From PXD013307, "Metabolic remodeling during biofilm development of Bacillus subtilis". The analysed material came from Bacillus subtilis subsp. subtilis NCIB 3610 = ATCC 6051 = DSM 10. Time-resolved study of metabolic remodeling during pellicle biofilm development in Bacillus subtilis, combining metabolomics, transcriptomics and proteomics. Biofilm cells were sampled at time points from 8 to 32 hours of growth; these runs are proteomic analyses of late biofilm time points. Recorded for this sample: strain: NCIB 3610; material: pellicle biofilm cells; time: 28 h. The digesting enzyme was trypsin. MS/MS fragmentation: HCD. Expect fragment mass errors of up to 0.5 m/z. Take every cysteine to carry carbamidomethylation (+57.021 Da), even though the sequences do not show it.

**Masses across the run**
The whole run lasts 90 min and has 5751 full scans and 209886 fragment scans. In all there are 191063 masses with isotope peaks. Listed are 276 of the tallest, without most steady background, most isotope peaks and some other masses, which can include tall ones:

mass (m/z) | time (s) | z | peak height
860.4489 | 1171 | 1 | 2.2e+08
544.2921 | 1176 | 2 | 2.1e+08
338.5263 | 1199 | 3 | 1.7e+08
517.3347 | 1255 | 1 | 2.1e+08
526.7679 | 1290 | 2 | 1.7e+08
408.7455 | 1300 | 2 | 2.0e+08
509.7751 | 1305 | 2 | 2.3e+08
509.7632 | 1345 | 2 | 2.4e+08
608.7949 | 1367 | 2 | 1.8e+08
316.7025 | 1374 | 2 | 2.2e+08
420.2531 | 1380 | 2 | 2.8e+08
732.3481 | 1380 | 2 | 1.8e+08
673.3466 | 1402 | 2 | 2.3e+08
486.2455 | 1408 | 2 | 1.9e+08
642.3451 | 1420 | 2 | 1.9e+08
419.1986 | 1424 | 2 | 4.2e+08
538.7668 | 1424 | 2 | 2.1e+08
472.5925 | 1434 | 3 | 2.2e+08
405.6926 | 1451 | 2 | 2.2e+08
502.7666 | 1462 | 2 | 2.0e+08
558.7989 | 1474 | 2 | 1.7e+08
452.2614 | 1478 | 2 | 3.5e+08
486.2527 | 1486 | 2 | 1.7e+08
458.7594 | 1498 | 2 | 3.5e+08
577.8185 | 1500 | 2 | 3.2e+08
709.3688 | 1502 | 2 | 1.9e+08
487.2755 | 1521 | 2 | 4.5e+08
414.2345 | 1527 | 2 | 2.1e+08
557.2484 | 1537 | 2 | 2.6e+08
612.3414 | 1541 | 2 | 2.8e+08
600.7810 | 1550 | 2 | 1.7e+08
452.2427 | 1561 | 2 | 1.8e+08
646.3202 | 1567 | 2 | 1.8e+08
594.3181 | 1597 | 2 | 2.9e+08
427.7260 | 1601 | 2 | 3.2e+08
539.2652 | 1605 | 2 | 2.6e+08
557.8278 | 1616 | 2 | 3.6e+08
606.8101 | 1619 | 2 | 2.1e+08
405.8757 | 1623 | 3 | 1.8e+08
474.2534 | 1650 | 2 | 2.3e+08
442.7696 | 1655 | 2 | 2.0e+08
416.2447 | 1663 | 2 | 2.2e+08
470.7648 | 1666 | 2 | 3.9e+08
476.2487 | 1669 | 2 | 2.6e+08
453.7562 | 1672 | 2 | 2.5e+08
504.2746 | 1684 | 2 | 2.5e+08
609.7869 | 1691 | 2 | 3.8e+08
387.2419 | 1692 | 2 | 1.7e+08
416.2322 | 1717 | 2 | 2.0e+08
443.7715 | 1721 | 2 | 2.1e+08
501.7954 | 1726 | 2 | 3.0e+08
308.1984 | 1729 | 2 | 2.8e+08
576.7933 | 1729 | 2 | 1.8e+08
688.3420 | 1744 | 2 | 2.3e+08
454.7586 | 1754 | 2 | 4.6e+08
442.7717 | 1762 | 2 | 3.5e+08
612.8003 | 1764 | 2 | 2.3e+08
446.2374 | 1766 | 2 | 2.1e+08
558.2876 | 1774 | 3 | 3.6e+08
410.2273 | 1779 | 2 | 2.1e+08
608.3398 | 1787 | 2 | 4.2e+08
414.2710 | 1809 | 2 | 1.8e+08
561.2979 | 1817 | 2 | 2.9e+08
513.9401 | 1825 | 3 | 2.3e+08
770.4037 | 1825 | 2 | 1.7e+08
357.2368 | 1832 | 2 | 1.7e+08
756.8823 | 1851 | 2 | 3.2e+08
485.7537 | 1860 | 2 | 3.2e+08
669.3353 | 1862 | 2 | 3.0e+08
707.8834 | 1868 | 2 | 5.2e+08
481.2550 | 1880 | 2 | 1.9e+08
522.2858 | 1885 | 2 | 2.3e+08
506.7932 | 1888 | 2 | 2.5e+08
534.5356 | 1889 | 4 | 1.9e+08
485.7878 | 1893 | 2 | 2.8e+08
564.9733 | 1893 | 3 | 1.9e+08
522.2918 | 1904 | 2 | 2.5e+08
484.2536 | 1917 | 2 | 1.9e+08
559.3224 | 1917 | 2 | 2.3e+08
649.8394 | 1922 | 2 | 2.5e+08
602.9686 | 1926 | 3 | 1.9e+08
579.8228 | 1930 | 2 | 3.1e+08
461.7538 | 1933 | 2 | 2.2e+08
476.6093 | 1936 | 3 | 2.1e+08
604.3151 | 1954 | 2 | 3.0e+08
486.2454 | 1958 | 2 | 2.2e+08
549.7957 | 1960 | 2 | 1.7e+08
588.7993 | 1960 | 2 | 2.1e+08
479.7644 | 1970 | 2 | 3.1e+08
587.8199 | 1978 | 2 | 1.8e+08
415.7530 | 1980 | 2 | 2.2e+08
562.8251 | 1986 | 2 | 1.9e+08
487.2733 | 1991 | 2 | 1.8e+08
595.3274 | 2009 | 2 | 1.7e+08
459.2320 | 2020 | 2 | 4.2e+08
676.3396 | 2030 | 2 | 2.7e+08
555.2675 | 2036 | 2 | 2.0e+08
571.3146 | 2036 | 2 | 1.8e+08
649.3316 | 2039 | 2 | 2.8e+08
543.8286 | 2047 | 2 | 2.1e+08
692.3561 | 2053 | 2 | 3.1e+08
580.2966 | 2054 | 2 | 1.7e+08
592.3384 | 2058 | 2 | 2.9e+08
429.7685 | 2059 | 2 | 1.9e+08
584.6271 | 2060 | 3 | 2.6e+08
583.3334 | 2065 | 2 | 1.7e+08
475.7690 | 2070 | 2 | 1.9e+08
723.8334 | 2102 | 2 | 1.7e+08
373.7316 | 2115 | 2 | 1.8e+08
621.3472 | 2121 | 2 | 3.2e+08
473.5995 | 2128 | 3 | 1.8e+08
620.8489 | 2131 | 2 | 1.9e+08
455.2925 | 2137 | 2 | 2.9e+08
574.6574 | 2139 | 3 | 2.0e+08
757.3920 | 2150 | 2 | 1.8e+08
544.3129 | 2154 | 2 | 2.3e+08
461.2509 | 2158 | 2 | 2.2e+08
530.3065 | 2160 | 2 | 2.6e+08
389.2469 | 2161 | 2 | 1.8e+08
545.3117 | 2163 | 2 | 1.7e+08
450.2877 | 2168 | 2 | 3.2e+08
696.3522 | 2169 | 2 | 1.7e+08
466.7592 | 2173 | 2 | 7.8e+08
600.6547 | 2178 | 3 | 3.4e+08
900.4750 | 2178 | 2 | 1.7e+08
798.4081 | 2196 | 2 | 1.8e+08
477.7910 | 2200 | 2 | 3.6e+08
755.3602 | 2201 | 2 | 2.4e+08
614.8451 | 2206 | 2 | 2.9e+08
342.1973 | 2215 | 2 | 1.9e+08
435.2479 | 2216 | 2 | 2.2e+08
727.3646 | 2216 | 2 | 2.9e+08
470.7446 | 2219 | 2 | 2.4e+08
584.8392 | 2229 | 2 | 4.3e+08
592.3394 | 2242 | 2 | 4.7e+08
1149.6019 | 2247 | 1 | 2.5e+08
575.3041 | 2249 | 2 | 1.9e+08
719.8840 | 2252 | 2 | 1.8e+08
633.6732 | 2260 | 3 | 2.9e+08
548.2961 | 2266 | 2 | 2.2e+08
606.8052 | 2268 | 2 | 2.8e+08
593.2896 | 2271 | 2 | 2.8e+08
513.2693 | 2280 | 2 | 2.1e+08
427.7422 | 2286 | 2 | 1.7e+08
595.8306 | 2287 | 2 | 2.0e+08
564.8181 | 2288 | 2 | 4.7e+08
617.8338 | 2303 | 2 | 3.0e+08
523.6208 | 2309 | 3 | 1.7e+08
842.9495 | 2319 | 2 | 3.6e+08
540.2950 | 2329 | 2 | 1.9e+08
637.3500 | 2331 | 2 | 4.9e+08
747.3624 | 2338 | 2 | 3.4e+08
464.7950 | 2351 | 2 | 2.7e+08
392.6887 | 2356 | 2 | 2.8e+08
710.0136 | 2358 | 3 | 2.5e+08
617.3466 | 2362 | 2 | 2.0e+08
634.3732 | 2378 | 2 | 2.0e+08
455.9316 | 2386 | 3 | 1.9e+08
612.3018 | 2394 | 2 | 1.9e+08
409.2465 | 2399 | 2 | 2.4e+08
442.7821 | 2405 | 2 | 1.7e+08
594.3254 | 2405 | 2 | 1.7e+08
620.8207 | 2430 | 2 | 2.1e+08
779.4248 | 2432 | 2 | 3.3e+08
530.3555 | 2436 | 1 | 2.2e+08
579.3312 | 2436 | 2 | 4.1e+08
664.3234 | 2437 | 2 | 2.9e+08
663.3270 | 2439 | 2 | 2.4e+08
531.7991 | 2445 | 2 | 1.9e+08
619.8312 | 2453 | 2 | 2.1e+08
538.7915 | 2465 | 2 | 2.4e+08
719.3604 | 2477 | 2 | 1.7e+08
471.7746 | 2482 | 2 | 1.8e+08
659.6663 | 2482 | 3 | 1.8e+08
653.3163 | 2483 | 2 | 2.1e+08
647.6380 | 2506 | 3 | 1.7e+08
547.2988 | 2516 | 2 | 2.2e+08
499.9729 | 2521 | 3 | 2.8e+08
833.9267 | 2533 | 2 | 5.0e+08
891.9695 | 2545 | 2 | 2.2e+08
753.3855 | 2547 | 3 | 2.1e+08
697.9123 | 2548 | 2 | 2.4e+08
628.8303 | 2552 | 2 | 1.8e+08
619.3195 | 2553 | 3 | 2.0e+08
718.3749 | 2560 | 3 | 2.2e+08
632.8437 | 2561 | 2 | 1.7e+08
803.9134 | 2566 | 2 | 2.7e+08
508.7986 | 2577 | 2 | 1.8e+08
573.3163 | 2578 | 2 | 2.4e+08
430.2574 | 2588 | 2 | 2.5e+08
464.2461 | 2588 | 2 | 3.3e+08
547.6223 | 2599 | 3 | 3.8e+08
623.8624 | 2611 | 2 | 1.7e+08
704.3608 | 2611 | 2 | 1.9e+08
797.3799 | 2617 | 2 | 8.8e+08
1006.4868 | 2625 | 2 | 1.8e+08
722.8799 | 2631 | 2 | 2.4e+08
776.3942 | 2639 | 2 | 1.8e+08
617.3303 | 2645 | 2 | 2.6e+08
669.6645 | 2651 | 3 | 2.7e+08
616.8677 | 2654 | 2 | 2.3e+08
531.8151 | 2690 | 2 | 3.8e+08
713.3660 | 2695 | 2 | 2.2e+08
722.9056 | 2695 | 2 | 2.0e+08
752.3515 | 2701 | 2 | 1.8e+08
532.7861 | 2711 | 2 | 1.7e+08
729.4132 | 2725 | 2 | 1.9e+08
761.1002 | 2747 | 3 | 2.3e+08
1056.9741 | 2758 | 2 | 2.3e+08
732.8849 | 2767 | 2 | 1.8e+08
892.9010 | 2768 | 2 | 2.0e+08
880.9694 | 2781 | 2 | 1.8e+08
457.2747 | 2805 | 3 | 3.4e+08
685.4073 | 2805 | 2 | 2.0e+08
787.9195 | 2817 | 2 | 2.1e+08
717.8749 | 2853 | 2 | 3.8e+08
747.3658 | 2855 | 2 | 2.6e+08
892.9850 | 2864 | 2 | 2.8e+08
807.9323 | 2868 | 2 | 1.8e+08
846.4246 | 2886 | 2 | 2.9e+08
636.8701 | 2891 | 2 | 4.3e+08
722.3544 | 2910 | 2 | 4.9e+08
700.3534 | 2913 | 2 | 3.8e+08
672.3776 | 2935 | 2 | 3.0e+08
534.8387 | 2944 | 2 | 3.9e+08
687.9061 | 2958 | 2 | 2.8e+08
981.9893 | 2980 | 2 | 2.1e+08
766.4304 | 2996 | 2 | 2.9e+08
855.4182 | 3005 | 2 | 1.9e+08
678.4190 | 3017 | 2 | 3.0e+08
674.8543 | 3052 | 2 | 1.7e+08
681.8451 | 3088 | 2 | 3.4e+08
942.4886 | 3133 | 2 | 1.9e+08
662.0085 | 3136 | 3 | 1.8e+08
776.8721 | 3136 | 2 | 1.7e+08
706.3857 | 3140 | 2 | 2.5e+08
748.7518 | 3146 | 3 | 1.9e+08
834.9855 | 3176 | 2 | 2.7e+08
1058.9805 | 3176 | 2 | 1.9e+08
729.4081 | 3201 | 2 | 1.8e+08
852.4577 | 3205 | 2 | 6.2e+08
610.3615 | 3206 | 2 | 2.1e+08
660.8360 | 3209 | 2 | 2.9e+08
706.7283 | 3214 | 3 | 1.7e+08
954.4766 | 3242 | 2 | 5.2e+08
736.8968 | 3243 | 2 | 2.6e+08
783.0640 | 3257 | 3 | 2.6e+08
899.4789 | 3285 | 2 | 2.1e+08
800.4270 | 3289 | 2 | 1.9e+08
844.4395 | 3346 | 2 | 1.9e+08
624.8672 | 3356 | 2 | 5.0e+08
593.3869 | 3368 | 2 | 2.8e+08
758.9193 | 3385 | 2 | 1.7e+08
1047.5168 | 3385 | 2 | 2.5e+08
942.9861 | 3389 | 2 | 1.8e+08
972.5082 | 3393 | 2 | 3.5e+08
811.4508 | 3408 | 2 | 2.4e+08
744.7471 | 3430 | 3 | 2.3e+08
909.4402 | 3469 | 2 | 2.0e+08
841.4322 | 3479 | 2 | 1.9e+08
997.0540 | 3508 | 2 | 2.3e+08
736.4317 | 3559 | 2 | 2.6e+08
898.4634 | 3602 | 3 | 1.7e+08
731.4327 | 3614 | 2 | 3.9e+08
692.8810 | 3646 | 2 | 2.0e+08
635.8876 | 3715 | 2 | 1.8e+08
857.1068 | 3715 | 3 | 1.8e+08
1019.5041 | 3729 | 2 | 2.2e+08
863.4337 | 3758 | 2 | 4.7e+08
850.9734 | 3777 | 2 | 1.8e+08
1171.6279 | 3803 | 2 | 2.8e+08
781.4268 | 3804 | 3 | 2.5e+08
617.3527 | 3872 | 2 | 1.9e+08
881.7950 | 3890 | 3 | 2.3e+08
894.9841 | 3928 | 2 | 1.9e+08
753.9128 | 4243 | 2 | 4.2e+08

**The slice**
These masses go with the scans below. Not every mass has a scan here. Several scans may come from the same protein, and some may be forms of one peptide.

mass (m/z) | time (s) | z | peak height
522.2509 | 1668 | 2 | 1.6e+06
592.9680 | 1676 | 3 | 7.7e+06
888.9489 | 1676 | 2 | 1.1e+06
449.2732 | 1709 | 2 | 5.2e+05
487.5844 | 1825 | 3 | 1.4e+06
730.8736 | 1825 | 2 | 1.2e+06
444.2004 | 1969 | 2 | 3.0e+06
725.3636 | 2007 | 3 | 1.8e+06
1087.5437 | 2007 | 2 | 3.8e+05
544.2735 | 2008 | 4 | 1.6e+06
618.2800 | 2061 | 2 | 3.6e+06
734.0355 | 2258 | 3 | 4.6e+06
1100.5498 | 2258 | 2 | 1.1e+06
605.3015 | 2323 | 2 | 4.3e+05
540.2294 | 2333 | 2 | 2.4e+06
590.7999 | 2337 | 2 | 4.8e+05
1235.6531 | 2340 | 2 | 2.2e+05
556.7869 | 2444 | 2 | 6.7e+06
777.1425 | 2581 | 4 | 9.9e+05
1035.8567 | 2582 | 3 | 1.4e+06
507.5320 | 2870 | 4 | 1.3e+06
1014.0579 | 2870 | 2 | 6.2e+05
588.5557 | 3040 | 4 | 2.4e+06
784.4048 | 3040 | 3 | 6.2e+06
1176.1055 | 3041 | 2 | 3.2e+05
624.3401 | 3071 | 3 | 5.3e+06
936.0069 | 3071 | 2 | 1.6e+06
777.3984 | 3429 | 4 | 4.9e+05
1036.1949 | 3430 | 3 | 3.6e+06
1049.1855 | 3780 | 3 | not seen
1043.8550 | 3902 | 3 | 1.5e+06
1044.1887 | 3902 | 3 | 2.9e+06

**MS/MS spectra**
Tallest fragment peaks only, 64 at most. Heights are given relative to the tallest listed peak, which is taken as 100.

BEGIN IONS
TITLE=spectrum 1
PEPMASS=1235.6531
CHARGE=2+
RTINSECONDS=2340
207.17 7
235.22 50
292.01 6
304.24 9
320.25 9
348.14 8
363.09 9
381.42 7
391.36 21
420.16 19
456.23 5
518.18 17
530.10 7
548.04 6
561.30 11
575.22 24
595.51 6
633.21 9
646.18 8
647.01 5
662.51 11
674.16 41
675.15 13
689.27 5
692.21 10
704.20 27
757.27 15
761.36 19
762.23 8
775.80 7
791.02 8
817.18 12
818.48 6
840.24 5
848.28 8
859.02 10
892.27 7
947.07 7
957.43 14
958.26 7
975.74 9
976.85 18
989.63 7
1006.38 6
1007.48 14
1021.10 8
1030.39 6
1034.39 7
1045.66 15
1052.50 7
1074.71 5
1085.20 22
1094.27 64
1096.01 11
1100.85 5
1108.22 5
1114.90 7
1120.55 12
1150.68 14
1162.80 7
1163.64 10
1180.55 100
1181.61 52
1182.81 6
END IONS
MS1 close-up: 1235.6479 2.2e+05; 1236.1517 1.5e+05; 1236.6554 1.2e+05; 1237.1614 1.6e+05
Assignment: AVLPHGVTTVVTDPHEIANVSGEK (prob. 99%)
From: Adenine deaminase (adeC, P39761)
Ions assigned:
363.09 b4-H2O
420.16 y4
518.18 b5
575.22 b6
633.21 y6
674.16 b7
675.15 b7 M+1
704.20 y7
757.27 b8-H2O
817.18 y8
957.43 b10-H2O
958.26 b10-H2O M+1
976.85 y19++ or b19++
1045.66 y20++
1074.71 b11
1094.27 y21++
1150.68 y22++
1180.55 y11
1181.61 y11 M+1

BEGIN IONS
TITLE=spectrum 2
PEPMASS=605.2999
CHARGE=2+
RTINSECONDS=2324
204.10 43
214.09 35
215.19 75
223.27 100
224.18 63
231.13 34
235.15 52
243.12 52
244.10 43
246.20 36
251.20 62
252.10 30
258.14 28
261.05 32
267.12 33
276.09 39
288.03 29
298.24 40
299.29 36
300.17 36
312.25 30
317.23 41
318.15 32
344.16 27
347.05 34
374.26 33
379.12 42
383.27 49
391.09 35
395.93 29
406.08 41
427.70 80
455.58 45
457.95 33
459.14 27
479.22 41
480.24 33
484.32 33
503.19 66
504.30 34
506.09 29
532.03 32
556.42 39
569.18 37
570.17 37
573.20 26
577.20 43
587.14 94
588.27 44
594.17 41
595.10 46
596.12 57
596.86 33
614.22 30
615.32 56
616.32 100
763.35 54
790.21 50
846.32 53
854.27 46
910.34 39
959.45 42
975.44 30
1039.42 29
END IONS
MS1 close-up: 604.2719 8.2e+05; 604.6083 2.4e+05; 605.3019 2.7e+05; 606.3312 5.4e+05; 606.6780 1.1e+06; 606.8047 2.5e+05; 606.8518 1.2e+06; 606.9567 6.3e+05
Assignment: GIEFM(ox)LEQAR (prob. 99%)
From: Adenine deaminase (adeC, P39761)
Ions assigned:
246.20 y2
300.17 b3
374.26 y3
503.19 y4
594.17 b5
596.12 precursor-H2O++
616.32 y5
763.35 y6
910.34 y7
1039.42 y8

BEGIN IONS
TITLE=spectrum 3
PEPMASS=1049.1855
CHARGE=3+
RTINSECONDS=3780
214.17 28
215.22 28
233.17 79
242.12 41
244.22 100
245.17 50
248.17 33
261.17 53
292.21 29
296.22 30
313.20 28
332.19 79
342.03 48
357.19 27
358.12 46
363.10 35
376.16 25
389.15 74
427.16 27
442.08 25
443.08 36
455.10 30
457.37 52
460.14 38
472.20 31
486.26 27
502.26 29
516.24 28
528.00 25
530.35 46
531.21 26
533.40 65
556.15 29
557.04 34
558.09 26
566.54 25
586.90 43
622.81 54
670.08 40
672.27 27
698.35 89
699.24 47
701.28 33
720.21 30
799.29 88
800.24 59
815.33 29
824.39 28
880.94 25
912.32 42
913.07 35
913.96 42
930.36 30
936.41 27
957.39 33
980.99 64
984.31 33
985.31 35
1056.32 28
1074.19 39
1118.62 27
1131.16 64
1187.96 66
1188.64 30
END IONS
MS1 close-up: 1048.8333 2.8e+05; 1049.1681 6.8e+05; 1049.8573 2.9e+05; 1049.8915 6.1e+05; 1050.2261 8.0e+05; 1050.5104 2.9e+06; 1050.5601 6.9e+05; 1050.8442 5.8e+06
Assignment: M(ox)AIQAGLNPFLAYQLGSLNAAECYGLDTK (prob. 90%)
From: Adenine deaminase (adeC, P39761)
Ions assigned:
248.17 y2
332.19 b3
363.10 y3
460.14 b4
516.24 y5-NH3
533.40 y5
701.28 b7
815.33 b8
824.39 b15++
912.32 b9
985.31 y8
1056.32 y9

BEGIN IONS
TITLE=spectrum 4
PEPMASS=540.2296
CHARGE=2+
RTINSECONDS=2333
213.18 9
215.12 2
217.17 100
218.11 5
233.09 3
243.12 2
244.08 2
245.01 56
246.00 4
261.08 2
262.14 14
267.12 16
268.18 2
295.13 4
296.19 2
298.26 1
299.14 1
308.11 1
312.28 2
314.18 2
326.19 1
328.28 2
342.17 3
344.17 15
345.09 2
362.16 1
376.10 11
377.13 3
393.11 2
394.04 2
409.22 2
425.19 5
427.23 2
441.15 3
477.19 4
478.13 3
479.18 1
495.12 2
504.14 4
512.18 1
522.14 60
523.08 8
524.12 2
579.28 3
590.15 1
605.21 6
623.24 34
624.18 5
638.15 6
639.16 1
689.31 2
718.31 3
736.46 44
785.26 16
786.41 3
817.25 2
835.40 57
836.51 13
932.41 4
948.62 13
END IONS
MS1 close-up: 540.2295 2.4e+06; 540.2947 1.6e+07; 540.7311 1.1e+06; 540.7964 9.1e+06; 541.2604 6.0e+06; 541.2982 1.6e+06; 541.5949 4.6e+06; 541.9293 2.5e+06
Assignment: FFFCTDDK (prob. 99%)
From: Adenine deaminase (adeC, P39761)
Ions assigned:
244.08 y2-H2O
262.14 y2
267.12 a2
295.13 b2
377.13 y3
425.19 b3-NH3
638.15 y5
639.16 y5 M+1
785.26 y6
786.41 y6 M+1
932.41 y7

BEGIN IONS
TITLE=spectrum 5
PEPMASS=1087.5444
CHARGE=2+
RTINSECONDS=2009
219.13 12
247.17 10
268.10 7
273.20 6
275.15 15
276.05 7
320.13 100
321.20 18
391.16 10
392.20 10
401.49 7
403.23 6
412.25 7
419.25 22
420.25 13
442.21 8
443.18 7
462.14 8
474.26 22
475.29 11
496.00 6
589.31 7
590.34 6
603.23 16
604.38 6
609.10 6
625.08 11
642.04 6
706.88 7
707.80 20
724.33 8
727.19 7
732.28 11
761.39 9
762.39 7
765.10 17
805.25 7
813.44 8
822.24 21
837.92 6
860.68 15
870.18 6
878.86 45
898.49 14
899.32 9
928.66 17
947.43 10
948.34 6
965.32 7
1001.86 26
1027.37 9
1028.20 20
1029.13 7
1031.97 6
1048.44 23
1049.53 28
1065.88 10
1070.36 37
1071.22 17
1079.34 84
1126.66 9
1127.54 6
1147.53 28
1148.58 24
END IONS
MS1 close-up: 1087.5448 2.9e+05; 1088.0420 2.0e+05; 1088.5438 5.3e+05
Assignment: TAFVLNDHEVTSKEEALDR (prob. 99%)
From: Adenine deaminase (adeC, P39761)
Ions assigned:
273.20 y2-NH3
320.13 b3
391.16 a4
403.23 y3
419.25 b4
474.26 y4
603.23 y5
604.38 y5 M+1
732.28 y6
761.39 b7
765.10 y13++
878.86 y15++
898.49 b8
899.32 b8 M+1
947.43 y8
948.34 y8 M+1
1027.37 b9
1048.44 y9
1079.34 precursor-NH3++
1126.66 b10
1127.54 b10 M+1
1147.53 y10
1148.58 y10 M+1

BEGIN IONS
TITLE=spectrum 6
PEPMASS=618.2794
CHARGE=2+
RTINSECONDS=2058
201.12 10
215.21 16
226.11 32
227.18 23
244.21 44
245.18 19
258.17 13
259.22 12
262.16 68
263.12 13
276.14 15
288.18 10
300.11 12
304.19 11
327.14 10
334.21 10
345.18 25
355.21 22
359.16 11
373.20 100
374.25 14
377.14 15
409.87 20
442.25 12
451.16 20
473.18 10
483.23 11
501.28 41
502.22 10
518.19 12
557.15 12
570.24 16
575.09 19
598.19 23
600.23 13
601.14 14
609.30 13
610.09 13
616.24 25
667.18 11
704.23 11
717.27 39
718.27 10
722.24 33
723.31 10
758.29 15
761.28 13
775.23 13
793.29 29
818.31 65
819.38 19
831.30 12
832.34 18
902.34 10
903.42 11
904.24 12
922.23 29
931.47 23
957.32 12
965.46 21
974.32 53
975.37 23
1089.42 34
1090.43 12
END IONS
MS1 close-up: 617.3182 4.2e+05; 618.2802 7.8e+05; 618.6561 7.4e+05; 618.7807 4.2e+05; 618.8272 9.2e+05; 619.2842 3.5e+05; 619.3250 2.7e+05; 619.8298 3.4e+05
Relative to scan 4, the neutral mass is about 156.10 Da heavier. Shared peaks include scan 4's y2 and y3. Shifted by that mass: that scan's b2 to 451.16 (b3 here).
Assignment: RFFFCTDDK (prob. 99%)
From: Adenine deaminase (adeC, P39761)
Ions assigned:
262.16 y2
276.14 a2
304.19 b2
377.14 y3
451.16 b3
598.19 b4
609.30 precursor-H2O++
758.29 b5
957.32 b7-NH3
974.32 b7
975.37 b7 M+1
1089.42 b8
1090.43 b8 M+1

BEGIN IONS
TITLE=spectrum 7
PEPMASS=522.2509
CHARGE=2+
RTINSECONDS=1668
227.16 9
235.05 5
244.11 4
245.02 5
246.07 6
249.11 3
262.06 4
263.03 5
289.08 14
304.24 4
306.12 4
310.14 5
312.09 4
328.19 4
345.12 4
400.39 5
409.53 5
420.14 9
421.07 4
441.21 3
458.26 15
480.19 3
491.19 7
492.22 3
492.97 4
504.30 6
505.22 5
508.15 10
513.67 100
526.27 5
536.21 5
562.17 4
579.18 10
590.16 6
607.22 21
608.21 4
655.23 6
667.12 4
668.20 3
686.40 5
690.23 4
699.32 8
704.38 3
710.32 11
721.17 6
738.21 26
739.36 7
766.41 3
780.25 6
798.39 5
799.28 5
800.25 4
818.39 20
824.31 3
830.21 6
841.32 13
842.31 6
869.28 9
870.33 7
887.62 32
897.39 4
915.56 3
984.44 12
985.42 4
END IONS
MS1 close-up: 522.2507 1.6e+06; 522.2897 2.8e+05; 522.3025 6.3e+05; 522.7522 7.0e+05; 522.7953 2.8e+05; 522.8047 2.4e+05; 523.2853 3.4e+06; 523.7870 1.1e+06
Assignment: RGMYVMMR (prob. 99%)
From: Adenine deaminase (adeC, P39761)
Ions assigned:
289.08 y2-NH3
306.12 y2
328.19 b3-NH3
345.12 b3
420.14 y3-NH3
491.19 b4-NH3
508.15 b4
536.21 y4
579.18 a5
590.16 b5-NH3
607.22 b5
608.21 b5 M+1
699.32 y5
710.32 a6
721.17 b6-NH3
738.21 b6
739.36 b6 M+1
830.21 y6
841.32 a7
869.28 b7
887.62 y7

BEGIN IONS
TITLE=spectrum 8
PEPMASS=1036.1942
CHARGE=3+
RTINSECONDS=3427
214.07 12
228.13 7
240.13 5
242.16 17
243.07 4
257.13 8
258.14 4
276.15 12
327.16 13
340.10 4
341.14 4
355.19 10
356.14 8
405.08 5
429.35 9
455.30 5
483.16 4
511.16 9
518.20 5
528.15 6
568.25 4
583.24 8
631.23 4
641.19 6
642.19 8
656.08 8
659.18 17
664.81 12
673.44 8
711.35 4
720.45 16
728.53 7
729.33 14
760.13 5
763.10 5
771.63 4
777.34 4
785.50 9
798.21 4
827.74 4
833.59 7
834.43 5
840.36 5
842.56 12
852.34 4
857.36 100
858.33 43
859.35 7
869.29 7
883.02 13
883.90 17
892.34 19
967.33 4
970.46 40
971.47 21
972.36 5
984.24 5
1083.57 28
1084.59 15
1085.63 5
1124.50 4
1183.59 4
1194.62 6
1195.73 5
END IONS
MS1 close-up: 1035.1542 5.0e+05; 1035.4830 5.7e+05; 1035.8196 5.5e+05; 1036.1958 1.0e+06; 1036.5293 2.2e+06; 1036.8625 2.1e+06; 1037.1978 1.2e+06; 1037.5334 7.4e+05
Assignment: QDFHMPIDSEQQINVIQIIPNQLETR (prob. 99%)
From: Adenine deaminase (adeC, P39761)
Ions assigned:
276.15 y2
405.08 y3
429.35 y7++
511.16 b4-NH3
518.20 y4
528.15 b4
631.23 a5
641.19 b5-H2O
642.19 b5-NH3
659.18 b5
664.81 b11++
785.50 b13++
840.36 y7-NH3
842.56 b14++
852.34 b7-NH3
857.36 y7
858.33 y7 M+1
869.29 b7
883.02 b15-H2O++
892.34 b15++
967.33 b8-NH3
970.46 y8
971.47 y8 M+1
984.24 b8
1083.57 y9
1084.59 y9 M+1
1194.62 y10-NH3
1195.73 y10-NH3 M+1

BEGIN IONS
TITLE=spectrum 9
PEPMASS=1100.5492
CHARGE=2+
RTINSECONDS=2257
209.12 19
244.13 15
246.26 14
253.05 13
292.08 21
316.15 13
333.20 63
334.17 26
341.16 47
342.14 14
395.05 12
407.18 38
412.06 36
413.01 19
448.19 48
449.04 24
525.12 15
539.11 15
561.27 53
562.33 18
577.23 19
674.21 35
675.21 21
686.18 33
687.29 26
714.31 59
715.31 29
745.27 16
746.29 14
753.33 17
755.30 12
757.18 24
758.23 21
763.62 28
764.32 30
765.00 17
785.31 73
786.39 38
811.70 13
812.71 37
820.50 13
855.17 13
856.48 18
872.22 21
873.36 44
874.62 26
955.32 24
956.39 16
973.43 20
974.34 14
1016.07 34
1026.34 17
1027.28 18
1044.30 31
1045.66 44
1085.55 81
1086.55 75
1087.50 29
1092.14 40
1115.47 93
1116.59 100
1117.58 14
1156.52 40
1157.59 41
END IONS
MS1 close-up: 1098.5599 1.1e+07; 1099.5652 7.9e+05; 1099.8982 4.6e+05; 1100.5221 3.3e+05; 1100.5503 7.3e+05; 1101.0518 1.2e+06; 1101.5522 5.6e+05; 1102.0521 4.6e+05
Assignment: AVYQDHASTAAPDQALLDSVK (prob. 99%)
From: Adenine deaminase (adeC, P39761)
Ions assigned:
246.26 y2
316.15 b3-H2O or y3-NH3
333.20 y3
334.17 b3
448.19 y4
561.27 y5
562.33 y5 M+1
577.23 b5
674.21 y6
714.31 b6
715.31 b6 M+1
745.27 y7
785.31 b7
786.39 b7 M+1
812.71 y16++
820.50 b16++
856.48 y8-NH3
872.22 b8
873.36 y8
955.32 b9-H2O
973.43 b9
974.34 b9 M+1
1026.34 b10-H2O
1044.30 b10
1085.55 y10
1115.47 b11
1156.52 y11

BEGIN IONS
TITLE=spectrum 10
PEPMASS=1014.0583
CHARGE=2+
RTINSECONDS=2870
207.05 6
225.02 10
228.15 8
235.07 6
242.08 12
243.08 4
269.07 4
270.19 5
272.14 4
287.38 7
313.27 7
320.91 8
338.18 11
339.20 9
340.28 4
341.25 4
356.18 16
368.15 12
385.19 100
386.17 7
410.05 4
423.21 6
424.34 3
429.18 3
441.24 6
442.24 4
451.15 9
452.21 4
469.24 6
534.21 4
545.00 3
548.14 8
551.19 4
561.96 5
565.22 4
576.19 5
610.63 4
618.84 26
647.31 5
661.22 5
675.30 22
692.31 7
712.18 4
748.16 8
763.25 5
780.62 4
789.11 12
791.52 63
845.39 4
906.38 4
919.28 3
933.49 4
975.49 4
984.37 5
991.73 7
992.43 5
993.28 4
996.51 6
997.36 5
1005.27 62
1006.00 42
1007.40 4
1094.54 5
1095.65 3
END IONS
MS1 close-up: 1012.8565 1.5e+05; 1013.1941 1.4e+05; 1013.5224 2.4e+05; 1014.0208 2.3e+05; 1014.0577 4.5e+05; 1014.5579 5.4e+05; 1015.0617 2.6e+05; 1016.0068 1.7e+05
Assignment: RIDGHLAGLSTDLINIYR (prob. 99%)
From: Adenine deaminase (adeC, P39761)
Ions assigned:
242.08 a2
270.19 b2
338.18 y2
368.15 b3-NH3
385.19 b3
386.17 b3 M+1
442.24 b4
451.15 y3
452.21 y3 M+1
548.14 y9++ or y4-NH3
551.19 a5
565.22 y4
618.84 b12++
675.30 b6-NH3
692.31 b6
789.11 b15++
791.52 y6
906.38 y7
933.49 b9
1005.27 precursor-H2O++
1006.00 precursor-NH3++
1007.40 y8
1094.54 y9
1095.65 y9 M+1

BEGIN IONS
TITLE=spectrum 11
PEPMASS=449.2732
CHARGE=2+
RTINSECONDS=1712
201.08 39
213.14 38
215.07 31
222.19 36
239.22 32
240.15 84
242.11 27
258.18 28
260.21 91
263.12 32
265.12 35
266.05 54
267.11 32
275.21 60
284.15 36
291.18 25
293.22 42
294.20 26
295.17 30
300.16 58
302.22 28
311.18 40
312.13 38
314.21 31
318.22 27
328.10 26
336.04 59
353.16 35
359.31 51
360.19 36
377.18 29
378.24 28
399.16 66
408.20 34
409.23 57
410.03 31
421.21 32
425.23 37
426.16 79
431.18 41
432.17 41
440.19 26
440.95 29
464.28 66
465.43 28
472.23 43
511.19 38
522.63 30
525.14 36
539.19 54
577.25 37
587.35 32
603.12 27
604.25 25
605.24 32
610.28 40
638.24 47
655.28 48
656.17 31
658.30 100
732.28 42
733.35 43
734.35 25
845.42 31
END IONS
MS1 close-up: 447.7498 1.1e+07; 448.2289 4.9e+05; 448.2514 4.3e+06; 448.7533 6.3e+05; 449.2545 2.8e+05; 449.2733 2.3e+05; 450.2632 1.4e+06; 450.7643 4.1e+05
Assignment: (pyro)-QKADIVIK (prob. 99%)
From: Adenine deaminase (adeC, P39761)
Ions assigned:
240.15 b2
242.11 y2-H2O
260.21 y2
311.18 b3
359.31 y3
426.16 b4
440.19 precursor-H2O++
472.23 y4
539.19 b5
587.35 y5
638.24 b6
658.30 y6

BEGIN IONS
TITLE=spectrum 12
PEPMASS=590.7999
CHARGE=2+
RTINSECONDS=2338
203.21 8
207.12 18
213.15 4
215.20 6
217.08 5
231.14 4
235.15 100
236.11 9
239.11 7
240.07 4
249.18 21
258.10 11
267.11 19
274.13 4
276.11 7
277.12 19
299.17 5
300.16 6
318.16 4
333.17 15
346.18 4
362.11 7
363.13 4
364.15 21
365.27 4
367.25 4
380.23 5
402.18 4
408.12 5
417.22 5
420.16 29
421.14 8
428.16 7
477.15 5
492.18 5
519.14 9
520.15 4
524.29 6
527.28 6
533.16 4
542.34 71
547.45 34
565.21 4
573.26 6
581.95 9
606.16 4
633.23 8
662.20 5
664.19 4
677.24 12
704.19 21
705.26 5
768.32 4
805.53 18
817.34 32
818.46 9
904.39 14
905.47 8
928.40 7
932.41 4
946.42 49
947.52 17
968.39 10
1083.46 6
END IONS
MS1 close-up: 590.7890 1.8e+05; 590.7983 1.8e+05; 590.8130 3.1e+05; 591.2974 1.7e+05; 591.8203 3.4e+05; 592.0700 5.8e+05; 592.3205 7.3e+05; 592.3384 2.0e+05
Relative to scan 1, the neutral mass is about 1289.71 Da lighter. Shared peaks include scan 1's y4, y6, y7 and y8.
Assignment: PHEIANVSGEK (prob. 99%)
From: Adenine deaminase (adeC, P39761)
Ions assigned:
207.12 a2
217.08 b2-H2O
235.15 b2
258.10 y2-H2O
276.11 y2
333.17 y3
346.18 b3-H2O
364.15 b3
365.27 b3 M+1
402.18 y4-H2O
420.16 y4
421.14 y4 M+1
477.15 b4
519.14 y5
520.15 y5 M+1
542.34 y10++
581.95 precursor-H2O++
633.23 y6
662.20 b6
704.19 y7
705.26 y7 M+1
817.34 y8
818.46 y8 M+1
928.40 y9-H2O
946.42 y9
947.52 y9 M+1
1083.46 y10

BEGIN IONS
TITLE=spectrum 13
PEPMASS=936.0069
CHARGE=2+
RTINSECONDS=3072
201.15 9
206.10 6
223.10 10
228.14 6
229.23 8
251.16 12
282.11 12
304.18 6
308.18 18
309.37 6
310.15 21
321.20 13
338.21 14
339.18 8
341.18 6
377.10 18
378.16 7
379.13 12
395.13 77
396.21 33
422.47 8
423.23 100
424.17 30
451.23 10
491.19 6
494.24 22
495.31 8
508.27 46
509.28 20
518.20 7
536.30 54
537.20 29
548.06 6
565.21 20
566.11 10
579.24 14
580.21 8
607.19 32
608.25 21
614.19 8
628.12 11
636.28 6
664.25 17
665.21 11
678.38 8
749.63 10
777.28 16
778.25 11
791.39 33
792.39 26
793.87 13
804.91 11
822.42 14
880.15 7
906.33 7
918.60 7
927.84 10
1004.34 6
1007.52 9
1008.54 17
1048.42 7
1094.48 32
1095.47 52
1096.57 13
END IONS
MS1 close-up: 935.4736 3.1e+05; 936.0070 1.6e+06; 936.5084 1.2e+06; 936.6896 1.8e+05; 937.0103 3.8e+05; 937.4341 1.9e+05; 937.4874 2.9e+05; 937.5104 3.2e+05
Relative to scan 10, this peptide measures about 156.10 Da lighter. Shared peaks include that scan's y2, y3, y4, y6, y7, y8 and y9. Shifted by that mass: that scan's b6 to 536.30 (b5 here), b9 to 777.28 (b8 here).
Assignment: IDGHLAGLSTDLINIYR (prob. 99%)
From: Adenine deaminase (adeC, P39761)
Ions assigned:
201.15 a2
338.21 y2
395.13 a4
423.23 b4
424.17 b4 M+1
451.23 y3
508.27 a5
518.20 b5-H2O
536.30 b5
565.21 y4
566.11 y4 M+1
579.24 a6
607.19 b6
636.28 a7
664.25 b7
678.38 y5
777.28 b8
791.39 y6
906.33 y7
1007.52 y8
1094.48 y9

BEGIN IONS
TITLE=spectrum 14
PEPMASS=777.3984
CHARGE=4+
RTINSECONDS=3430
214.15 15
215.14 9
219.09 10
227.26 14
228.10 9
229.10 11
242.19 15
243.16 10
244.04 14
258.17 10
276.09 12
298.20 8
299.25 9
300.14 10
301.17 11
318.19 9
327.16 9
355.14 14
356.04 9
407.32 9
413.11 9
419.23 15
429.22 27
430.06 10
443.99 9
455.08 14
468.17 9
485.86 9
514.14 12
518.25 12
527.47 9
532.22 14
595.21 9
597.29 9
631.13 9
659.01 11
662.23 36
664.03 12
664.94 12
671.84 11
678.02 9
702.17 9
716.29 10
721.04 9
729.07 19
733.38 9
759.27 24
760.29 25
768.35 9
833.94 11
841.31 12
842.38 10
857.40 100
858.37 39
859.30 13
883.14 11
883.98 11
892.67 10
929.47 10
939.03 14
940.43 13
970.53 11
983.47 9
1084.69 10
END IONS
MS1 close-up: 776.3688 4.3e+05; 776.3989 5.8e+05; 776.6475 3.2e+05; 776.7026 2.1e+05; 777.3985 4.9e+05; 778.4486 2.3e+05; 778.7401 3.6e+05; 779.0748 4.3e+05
Same neutral mass as scan 8, in a different charge state and at about the same time. Recurring here: scan 8's y2, y4, y7, y7++ and y8.
Assignment: QDFHMPIDSEQQINVIQIIPNQLETR (prob. 90%)
From: Adenine deaminase (adeC, P39761)
Ions assigned:
244.04 b2
276.09 y2
429.22 y7++
485.86 y8++
518.25 y4
760.29 y6
841.31 a7
857.40 y7
858.37 y7 M+1
970.53 y8

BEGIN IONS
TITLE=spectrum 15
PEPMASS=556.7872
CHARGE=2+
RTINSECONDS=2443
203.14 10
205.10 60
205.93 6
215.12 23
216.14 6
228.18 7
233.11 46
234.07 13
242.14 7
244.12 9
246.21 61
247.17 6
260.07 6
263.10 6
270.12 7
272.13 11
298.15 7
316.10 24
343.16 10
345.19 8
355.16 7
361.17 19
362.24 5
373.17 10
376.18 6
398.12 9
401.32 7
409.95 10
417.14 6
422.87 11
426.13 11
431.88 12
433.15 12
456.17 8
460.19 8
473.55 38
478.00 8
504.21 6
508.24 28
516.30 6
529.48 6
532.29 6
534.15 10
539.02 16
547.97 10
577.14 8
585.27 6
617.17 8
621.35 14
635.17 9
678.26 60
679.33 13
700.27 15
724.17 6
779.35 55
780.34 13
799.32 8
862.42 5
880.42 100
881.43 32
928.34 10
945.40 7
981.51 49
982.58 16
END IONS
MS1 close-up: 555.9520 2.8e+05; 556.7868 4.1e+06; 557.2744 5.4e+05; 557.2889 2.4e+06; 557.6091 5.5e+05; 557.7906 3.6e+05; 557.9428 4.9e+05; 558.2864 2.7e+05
Assignment: MTTTGLFDVK (prob. 99%)
From: Adenine deaminase (adeC, P39761)
Ions assigned:
205.10 a2
215.12 b2-H2O
228.18 y2-H2O
233.11 b2
246.21 y2
316.10 b3-H2O
343.16 y3-H2O
361.17 y3
362.24 y3 M+1
417.14 b4-H2O
431.88 y8-H2O++
508.24 y4
547.97 precursor-H2O++
621.35 y5
678.26 y6
679.33 y6 M+1
779.35 y7
780.34 y7 M+1
862.42 y8-H2O
880.42 y8
881.43 y8 M+1
981.51 y9
982.58 y9 M+1

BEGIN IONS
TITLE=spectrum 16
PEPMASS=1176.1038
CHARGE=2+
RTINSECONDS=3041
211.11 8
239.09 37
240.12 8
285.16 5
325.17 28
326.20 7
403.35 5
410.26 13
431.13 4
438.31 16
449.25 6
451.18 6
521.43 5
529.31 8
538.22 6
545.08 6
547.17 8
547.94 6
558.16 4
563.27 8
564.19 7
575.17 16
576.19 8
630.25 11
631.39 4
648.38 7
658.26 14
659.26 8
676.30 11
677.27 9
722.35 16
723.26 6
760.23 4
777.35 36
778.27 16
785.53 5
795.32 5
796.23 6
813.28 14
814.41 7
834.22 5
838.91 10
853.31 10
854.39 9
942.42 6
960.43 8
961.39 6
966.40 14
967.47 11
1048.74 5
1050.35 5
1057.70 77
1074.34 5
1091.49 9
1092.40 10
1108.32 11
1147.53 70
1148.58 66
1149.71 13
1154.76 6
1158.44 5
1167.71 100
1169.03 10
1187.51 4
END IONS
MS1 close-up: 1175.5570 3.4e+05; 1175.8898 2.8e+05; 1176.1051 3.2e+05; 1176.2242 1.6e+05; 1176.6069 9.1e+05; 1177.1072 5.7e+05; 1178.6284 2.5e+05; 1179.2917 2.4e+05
Assignment: HTPLNIHFMLPSSVPAASFER (prob. 99%)
From: Adenine deaminase (adeC, P39761)
Ions assigned:
211.11 a2
239.09 b2
431.13 b4-H2O
449.25 b4
451.18 y3
538.22 y4
563.27 b5
648.38 a6
658.26 b6-H2O
676.30 b6
760.23 y7-NH3
777.35 y7
778.27 y7 M+1
785.53 a7
795.32 b7-H2O
796.23 b7-NH3
813.28 b7
814.41 b7 M+1
838.91 y15++
942.42 b8-H2O
960.43 b8
961.39 b8 M+1
1074.34 b9-NH3
1091.49 b9
1147.53 y11
1187.51 b10-NH3

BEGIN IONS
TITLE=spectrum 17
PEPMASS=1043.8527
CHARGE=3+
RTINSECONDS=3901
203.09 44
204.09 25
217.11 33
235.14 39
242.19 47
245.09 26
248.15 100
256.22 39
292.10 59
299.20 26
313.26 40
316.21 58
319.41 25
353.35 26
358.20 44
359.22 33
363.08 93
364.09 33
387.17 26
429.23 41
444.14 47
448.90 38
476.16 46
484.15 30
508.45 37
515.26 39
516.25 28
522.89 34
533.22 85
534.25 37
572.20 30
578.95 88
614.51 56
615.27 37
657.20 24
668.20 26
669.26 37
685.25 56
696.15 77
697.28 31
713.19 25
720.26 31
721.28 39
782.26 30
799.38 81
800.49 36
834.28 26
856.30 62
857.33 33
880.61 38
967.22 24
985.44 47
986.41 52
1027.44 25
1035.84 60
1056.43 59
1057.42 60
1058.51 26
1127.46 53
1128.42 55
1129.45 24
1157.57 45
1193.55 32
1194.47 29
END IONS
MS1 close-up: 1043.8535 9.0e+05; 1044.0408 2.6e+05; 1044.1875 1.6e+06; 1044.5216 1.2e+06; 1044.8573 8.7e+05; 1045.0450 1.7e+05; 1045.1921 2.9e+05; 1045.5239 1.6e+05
Against scan 3, this peptide measures about 16.00 Da lighter. Shared peaks include scan 3's y2, y3, y5, y8 and y9. Moved by the same mass: that scan's b3 to 316.21, b4 to 444.14, b7 to 685.25, b8 to 799.38.
Assignment: MAIQAGLNPFLAYQLGSLNAAECYGLDTK (prob. 99%)
From: Adenine deaminase (adeC, P39761)
Ions assigned:
203.09 b2
248.15 y2
316.21 b3
363.08 y3
364.09 y3 M+1
444.14 b4
476.16 y4
515.26 b5
533.22 y5
534.25 y5 M+1
572.20 b6
668.20 b7-NH3
685.25 b7
696.15 y6
697.28 y6 M+1
799.38 b8
800.49 b8 M+1
856.30 y7
857.33 y7 M+1
985.44 y8
1056.43 y9
1127.46 y10

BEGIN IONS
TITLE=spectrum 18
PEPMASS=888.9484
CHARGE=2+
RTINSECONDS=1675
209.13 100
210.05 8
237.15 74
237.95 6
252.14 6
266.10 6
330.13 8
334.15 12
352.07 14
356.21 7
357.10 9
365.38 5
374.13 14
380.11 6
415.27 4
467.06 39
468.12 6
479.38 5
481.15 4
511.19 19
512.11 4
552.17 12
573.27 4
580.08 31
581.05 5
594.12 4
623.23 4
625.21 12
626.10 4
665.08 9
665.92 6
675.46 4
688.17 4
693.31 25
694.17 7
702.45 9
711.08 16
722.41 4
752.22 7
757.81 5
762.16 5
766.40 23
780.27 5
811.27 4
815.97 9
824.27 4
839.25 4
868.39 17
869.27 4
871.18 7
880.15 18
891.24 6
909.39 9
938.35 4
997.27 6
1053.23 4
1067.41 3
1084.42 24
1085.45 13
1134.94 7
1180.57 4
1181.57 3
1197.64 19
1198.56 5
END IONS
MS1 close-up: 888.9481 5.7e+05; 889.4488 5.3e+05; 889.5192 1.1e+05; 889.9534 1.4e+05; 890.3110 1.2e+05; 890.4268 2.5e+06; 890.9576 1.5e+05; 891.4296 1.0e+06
Assignment: HVDDLLSEGSVNHQVK (prob. 99%)
From: Adenine deaminase (adeC, P39761)
Ions assigned:
209.13 a2
237.15 b2
334.15 b3-H2O
352.07 b3
356.21 y3-H2O
357.10 y3-NH3
374.13 y3
467.06 b4
468.12 b4 M+1
511.19 y4
512.11 y4 M+1
552.17 a5
580.08 b5
581.05 b5 M+1
625.21 y5
626.10 y5 M+1
693.31 b6
694.17 b6 M+1
702.45 b13++
752.22 a7
766.40 b14++
780.27 b7
811.27 y7
815.97 b15++
868.39 y8
869.27 y8 M+1
880.15 precursor-H2O++
891.24 b8-H2O
909.39 b8
938.35 a9
1067.41 y10-NH3
1084.42 y10
1085.45 y10 M+1
1180.57 y11-NH3
1181.57 y11-NH3 M+1
1197.64 y11
1198.56 y11 M+1

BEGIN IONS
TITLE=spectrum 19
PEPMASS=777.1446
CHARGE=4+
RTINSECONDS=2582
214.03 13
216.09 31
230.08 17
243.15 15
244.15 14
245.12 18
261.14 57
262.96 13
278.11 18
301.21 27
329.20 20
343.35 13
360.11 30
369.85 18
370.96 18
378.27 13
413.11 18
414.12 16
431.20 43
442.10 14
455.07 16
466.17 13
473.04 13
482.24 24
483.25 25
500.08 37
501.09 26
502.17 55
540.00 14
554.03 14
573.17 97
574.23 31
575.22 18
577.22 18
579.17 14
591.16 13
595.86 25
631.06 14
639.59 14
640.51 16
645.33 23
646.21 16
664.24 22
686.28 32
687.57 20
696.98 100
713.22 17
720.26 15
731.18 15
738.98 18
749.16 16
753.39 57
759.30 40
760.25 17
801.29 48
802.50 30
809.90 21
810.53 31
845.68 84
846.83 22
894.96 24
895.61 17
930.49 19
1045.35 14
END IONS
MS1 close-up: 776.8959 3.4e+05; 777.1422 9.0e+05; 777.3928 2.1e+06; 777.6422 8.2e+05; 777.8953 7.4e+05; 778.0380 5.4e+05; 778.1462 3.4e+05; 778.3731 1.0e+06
Assignment: SGAIATTISHDSHNIIAVGTNDEDIAAAVNK (prob. 99%)
From: Adenine deaminase (adeC, P39761)
Ions assigned:
216.09 b3 or y4++
261.14 y2
329.20 b4
360.11 y3
413.11 y4-H2O
431.20 y4
502.17 y5
573.17 y6
574.23 y6 M+1
686.28 y7
696.98 b14++
753.39 b15++
801.29 y8
809.90 b16++
845.68 b17++
894.96 b18++
930.49 y9
1045.35 y10

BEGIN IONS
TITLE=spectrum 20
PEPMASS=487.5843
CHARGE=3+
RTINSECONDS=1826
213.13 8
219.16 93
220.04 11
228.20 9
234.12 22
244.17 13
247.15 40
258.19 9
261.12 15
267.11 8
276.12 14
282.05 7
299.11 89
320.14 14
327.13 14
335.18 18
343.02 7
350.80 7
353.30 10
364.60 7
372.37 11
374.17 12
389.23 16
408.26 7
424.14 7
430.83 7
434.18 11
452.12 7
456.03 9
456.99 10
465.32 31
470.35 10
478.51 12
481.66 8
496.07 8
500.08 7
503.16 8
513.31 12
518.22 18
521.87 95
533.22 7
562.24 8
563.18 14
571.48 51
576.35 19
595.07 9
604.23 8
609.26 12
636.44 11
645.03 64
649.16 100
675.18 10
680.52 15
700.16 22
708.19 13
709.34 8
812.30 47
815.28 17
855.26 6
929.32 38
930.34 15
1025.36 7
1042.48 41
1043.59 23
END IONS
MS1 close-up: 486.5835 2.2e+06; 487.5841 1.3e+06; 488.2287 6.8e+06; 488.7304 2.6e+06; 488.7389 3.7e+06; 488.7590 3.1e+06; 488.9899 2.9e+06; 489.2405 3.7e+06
Compared with scan 5, this peptide measures about 713.34 Da lighter. Shared peaks include scan 5's b3. Moved by the same mass, divided by the ion's charge: that scan's y8 to 234.12 (y2 here), y9 to 335.18 (y3 here), y10 to 434.18 (y4 here), y13++ to 408.26 (y7++ here), y15++ to 521.87 (y9++ here).
Assignment: TAFVLNDHEVTSK (prob. 99%)
From: Adenine deaminase (adeC, P39761)
Ions assigned:
234.12 y2
282.05 y5++
320.14 b3
335.18 y3
350.80 y6++
372.37 b7-H2O++
408.26 y7++
434.18 y4
465.32 y8++
481.66 precursor-H2O+++
521.87 y9++
562.24 y10-H2O++
563.18 y5
571.48 y10++
645.03 y11++
680.52 y12++
700.16 y6
815.28 y7
929.32 y8
930.34 y8 M+1
1025.36 y9-NH3
1042.48 y9
1043.59 y9 M+1

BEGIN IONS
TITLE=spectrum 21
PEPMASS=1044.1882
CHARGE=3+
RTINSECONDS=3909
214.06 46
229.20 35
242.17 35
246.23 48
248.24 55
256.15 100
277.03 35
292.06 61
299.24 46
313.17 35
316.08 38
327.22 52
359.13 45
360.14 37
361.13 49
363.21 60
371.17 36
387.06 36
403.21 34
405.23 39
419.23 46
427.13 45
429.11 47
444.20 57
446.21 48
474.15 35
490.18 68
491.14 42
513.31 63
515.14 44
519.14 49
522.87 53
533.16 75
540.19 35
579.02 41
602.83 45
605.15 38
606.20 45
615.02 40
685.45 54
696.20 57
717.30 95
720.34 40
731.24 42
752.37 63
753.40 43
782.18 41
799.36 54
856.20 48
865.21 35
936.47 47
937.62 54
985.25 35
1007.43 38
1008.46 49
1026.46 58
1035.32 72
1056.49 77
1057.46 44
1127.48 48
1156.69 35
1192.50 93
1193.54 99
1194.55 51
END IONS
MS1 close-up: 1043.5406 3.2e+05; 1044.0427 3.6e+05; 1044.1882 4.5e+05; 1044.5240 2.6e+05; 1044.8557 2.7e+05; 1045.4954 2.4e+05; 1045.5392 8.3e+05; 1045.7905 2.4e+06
Assignment: MAIQAGLNPFLAYQLGSLNAAECYGLDTK picked at isotope +1 (prob. 85%); alternatively MAIQAGLDPFLAYQLGSLNAAECYGLDTK (prob. 5%)
More than one peptide fits the precursor and some of the fragments.
From: Adenine deaminase (adeC, P39761)
Ions assigned, taking the likeliest candidate:
248.24 y2
316.08 b3
363.21 y3
444.20 b4
515.14 b5
533.16 y5
685.45 b7
696.20 y6
799.36 b8
856.20 y7
985.25 y8
1056.49 y9
1057.46 y9 M+1
1127.48 y10
1156.69 b11

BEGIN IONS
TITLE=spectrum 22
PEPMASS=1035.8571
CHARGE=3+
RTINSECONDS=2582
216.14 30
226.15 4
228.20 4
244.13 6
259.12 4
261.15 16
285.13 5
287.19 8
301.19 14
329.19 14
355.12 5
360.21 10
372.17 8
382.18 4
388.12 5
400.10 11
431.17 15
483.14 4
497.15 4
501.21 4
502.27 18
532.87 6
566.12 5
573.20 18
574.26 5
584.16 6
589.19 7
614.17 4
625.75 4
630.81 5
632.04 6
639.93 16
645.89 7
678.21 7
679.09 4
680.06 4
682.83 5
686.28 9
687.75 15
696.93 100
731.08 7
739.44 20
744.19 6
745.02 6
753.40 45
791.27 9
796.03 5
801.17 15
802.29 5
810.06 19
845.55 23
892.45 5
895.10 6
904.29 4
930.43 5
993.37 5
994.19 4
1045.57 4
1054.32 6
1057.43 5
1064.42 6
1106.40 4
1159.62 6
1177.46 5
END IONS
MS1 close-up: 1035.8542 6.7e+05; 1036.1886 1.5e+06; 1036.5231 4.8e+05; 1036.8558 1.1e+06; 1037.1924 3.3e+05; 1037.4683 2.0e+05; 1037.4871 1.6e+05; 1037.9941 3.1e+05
Same neutral mass as scan 19, at another charge and at about the same time. The peaks in common include that scan's y2, y3, y4, y5, y6, y7, y9 and y10.
Assignment: SGAIATTISHDSHNIIAVGTNDEDIAAAVNK (prob. 99%)
From: Adenine deaminase (adeC, P39761)
Ions assigned:
216.14 b3
261.15 y2
301.19 a4
329.19 b4
360.21 y3
382.18 b5-H2O
400.10 b5
431.17 y4
483.14 b6-H2O
501.21 b6
502.27 y5
573.20 y6
574.26 y6 M+1
584.16 b7-H2O
639.93 b13++
686.28 y7
687.75 b21+++ or b14-H2O++
696.93 b14++
753.40 b15++
810.06 b16++
845.55 b17++
895.10 b18++
930.43 y9
1045.57 y10
1054.32 b11
1159.62 y11

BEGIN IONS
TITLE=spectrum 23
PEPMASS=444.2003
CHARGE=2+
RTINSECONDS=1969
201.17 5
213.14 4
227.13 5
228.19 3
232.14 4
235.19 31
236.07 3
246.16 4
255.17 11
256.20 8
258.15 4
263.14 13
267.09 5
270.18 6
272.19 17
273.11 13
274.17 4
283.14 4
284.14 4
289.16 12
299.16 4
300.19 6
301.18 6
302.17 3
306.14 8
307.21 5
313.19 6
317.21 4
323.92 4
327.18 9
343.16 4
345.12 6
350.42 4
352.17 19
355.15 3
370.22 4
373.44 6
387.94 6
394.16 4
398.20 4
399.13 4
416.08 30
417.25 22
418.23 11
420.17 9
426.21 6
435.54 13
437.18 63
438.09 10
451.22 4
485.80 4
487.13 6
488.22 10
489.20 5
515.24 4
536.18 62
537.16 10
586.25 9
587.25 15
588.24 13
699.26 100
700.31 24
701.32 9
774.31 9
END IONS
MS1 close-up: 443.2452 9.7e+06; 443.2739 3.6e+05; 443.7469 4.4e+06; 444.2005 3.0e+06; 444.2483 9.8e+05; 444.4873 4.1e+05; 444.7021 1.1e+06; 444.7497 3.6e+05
Against scan 7, this peptide measures about 156.10 Da lighter. Recurring here: that scan's y2, y4 and y5. Moved by the same mass: scan 7's b4 to 352.17 (b3 here), b5 to 451.22 (b4 here).
Assignment: GMYVMMR (prob. 99%)
From: Adenine deaminase (adeC, P39761)
Ions assigned:
289.16 y2-NH3
306.14 y2
352.17 b3
416.08 y6++
420.17 y3-NH3
437.18 y3
438.09 y3 M+1
451.22 b4
536.18 y4
537.16 y4 M+1
699.26 y5
700.31 y5 M+1

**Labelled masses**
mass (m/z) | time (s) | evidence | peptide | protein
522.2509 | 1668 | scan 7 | RGMYVMMR | adeC
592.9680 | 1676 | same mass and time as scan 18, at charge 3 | HVDDLLSEGSVNHQVK | adeC
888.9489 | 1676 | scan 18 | HVDDLLSEGSVNHQVK | adeC
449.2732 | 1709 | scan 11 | (pyro)-QKADIVIK | adeC
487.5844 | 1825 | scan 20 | TAFVLNDHEVTSK | adeC
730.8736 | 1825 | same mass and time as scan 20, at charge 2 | TAFVLNDHEVTSK | adeC
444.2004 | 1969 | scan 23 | GMYVMMR | adeC
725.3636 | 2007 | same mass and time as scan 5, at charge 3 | TAFVLNDHEVTSKEEALDR | adeC
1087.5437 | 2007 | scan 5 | TAFVLNDHEVTSKEEALDR | adeC
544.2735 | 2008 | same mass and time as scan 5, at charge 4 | TAFVLNDHEVTSKEEALDR | adeC
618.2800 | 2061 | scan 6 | RFFFCTDDK | adeC
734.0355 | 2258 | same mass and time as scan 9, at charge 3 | AVYQDHASTAAPDQALLDSVK | adeC
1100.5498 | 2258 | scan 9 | AVYQDHASTAAPDQALLDSVK | adeC
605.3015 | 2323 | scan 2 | GIEFM(ox)LEQAR | adeC
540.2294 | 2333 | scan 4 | FFFCTDDK | adeC
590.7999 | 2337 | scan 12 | PHEIANVSGEK | adeC
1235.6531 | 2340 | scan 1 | AVLPHGVTTVVTDPHEIANVSGEK | adeC
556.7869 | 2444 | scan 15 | MTTTGLFDVK | adeC
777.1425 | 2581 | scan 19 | SGAIATTISHDSHNIIAVGTNDEDIAAAVNK | adeC
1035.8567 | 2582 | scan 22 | SGAIATTISHDSHNIIAVGTNDEDIAAAVNK | adeC
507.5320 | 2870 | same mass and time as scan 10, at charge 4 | RIDGHLAGLSTDLINIYR | adeC
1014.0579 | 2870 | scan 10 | RIDGHLAGLSTDLINIYR | adeC
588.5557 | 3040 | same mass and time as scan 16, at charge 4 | HTPLNIHFMLPSSVPAASFER | adeC
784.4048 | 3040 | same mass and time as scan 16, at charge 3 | HTPLNIHFMLPSSVPAASFER | adeC
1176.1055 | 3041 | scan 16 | HTPLNIHFMLPSSVPAASFER | adeC
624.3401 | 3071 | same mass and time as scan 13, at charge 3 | IDGHLAGLSTDLINIYR | adeC
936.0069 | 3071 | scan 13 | IDGHLAGLSTDLINIYR | adeC
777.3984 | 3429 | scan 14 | QDFHMPIDSEQQINVIQIIPNQLETR | adeC
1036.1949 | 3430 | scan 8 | QDFHMPIDSEQQINVIQIIPNQLETR | adeC
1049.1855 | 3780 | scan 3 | M(ox)AIQAGLNPFLAYQLGSLNAAECYGLDTK | adeC
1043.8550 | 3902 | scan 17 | MAIQAGLNPFLAYQLGSLNAAECYGLDTK | adeC
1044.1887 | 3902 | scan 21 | MAIQAGLNPFLAYQLGSLNAAECYGLDTK picked at isotope +1 | adeC

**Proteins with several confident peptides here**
- Scans 1, 2, 3, 4, 5, 6, 7, 8, 9, 10, 11, 12, 13, 14, 15, 16, 17, 18, 19, 20, 21, 22 and 23: 19 peptides of Adenine deaminase (adeC, P39761). These scans cover residues 17-24, 91-145, 196-232, 235-242, 264-317, 355-375, 383-408, 455-485 and 560-569 of its 577 residues.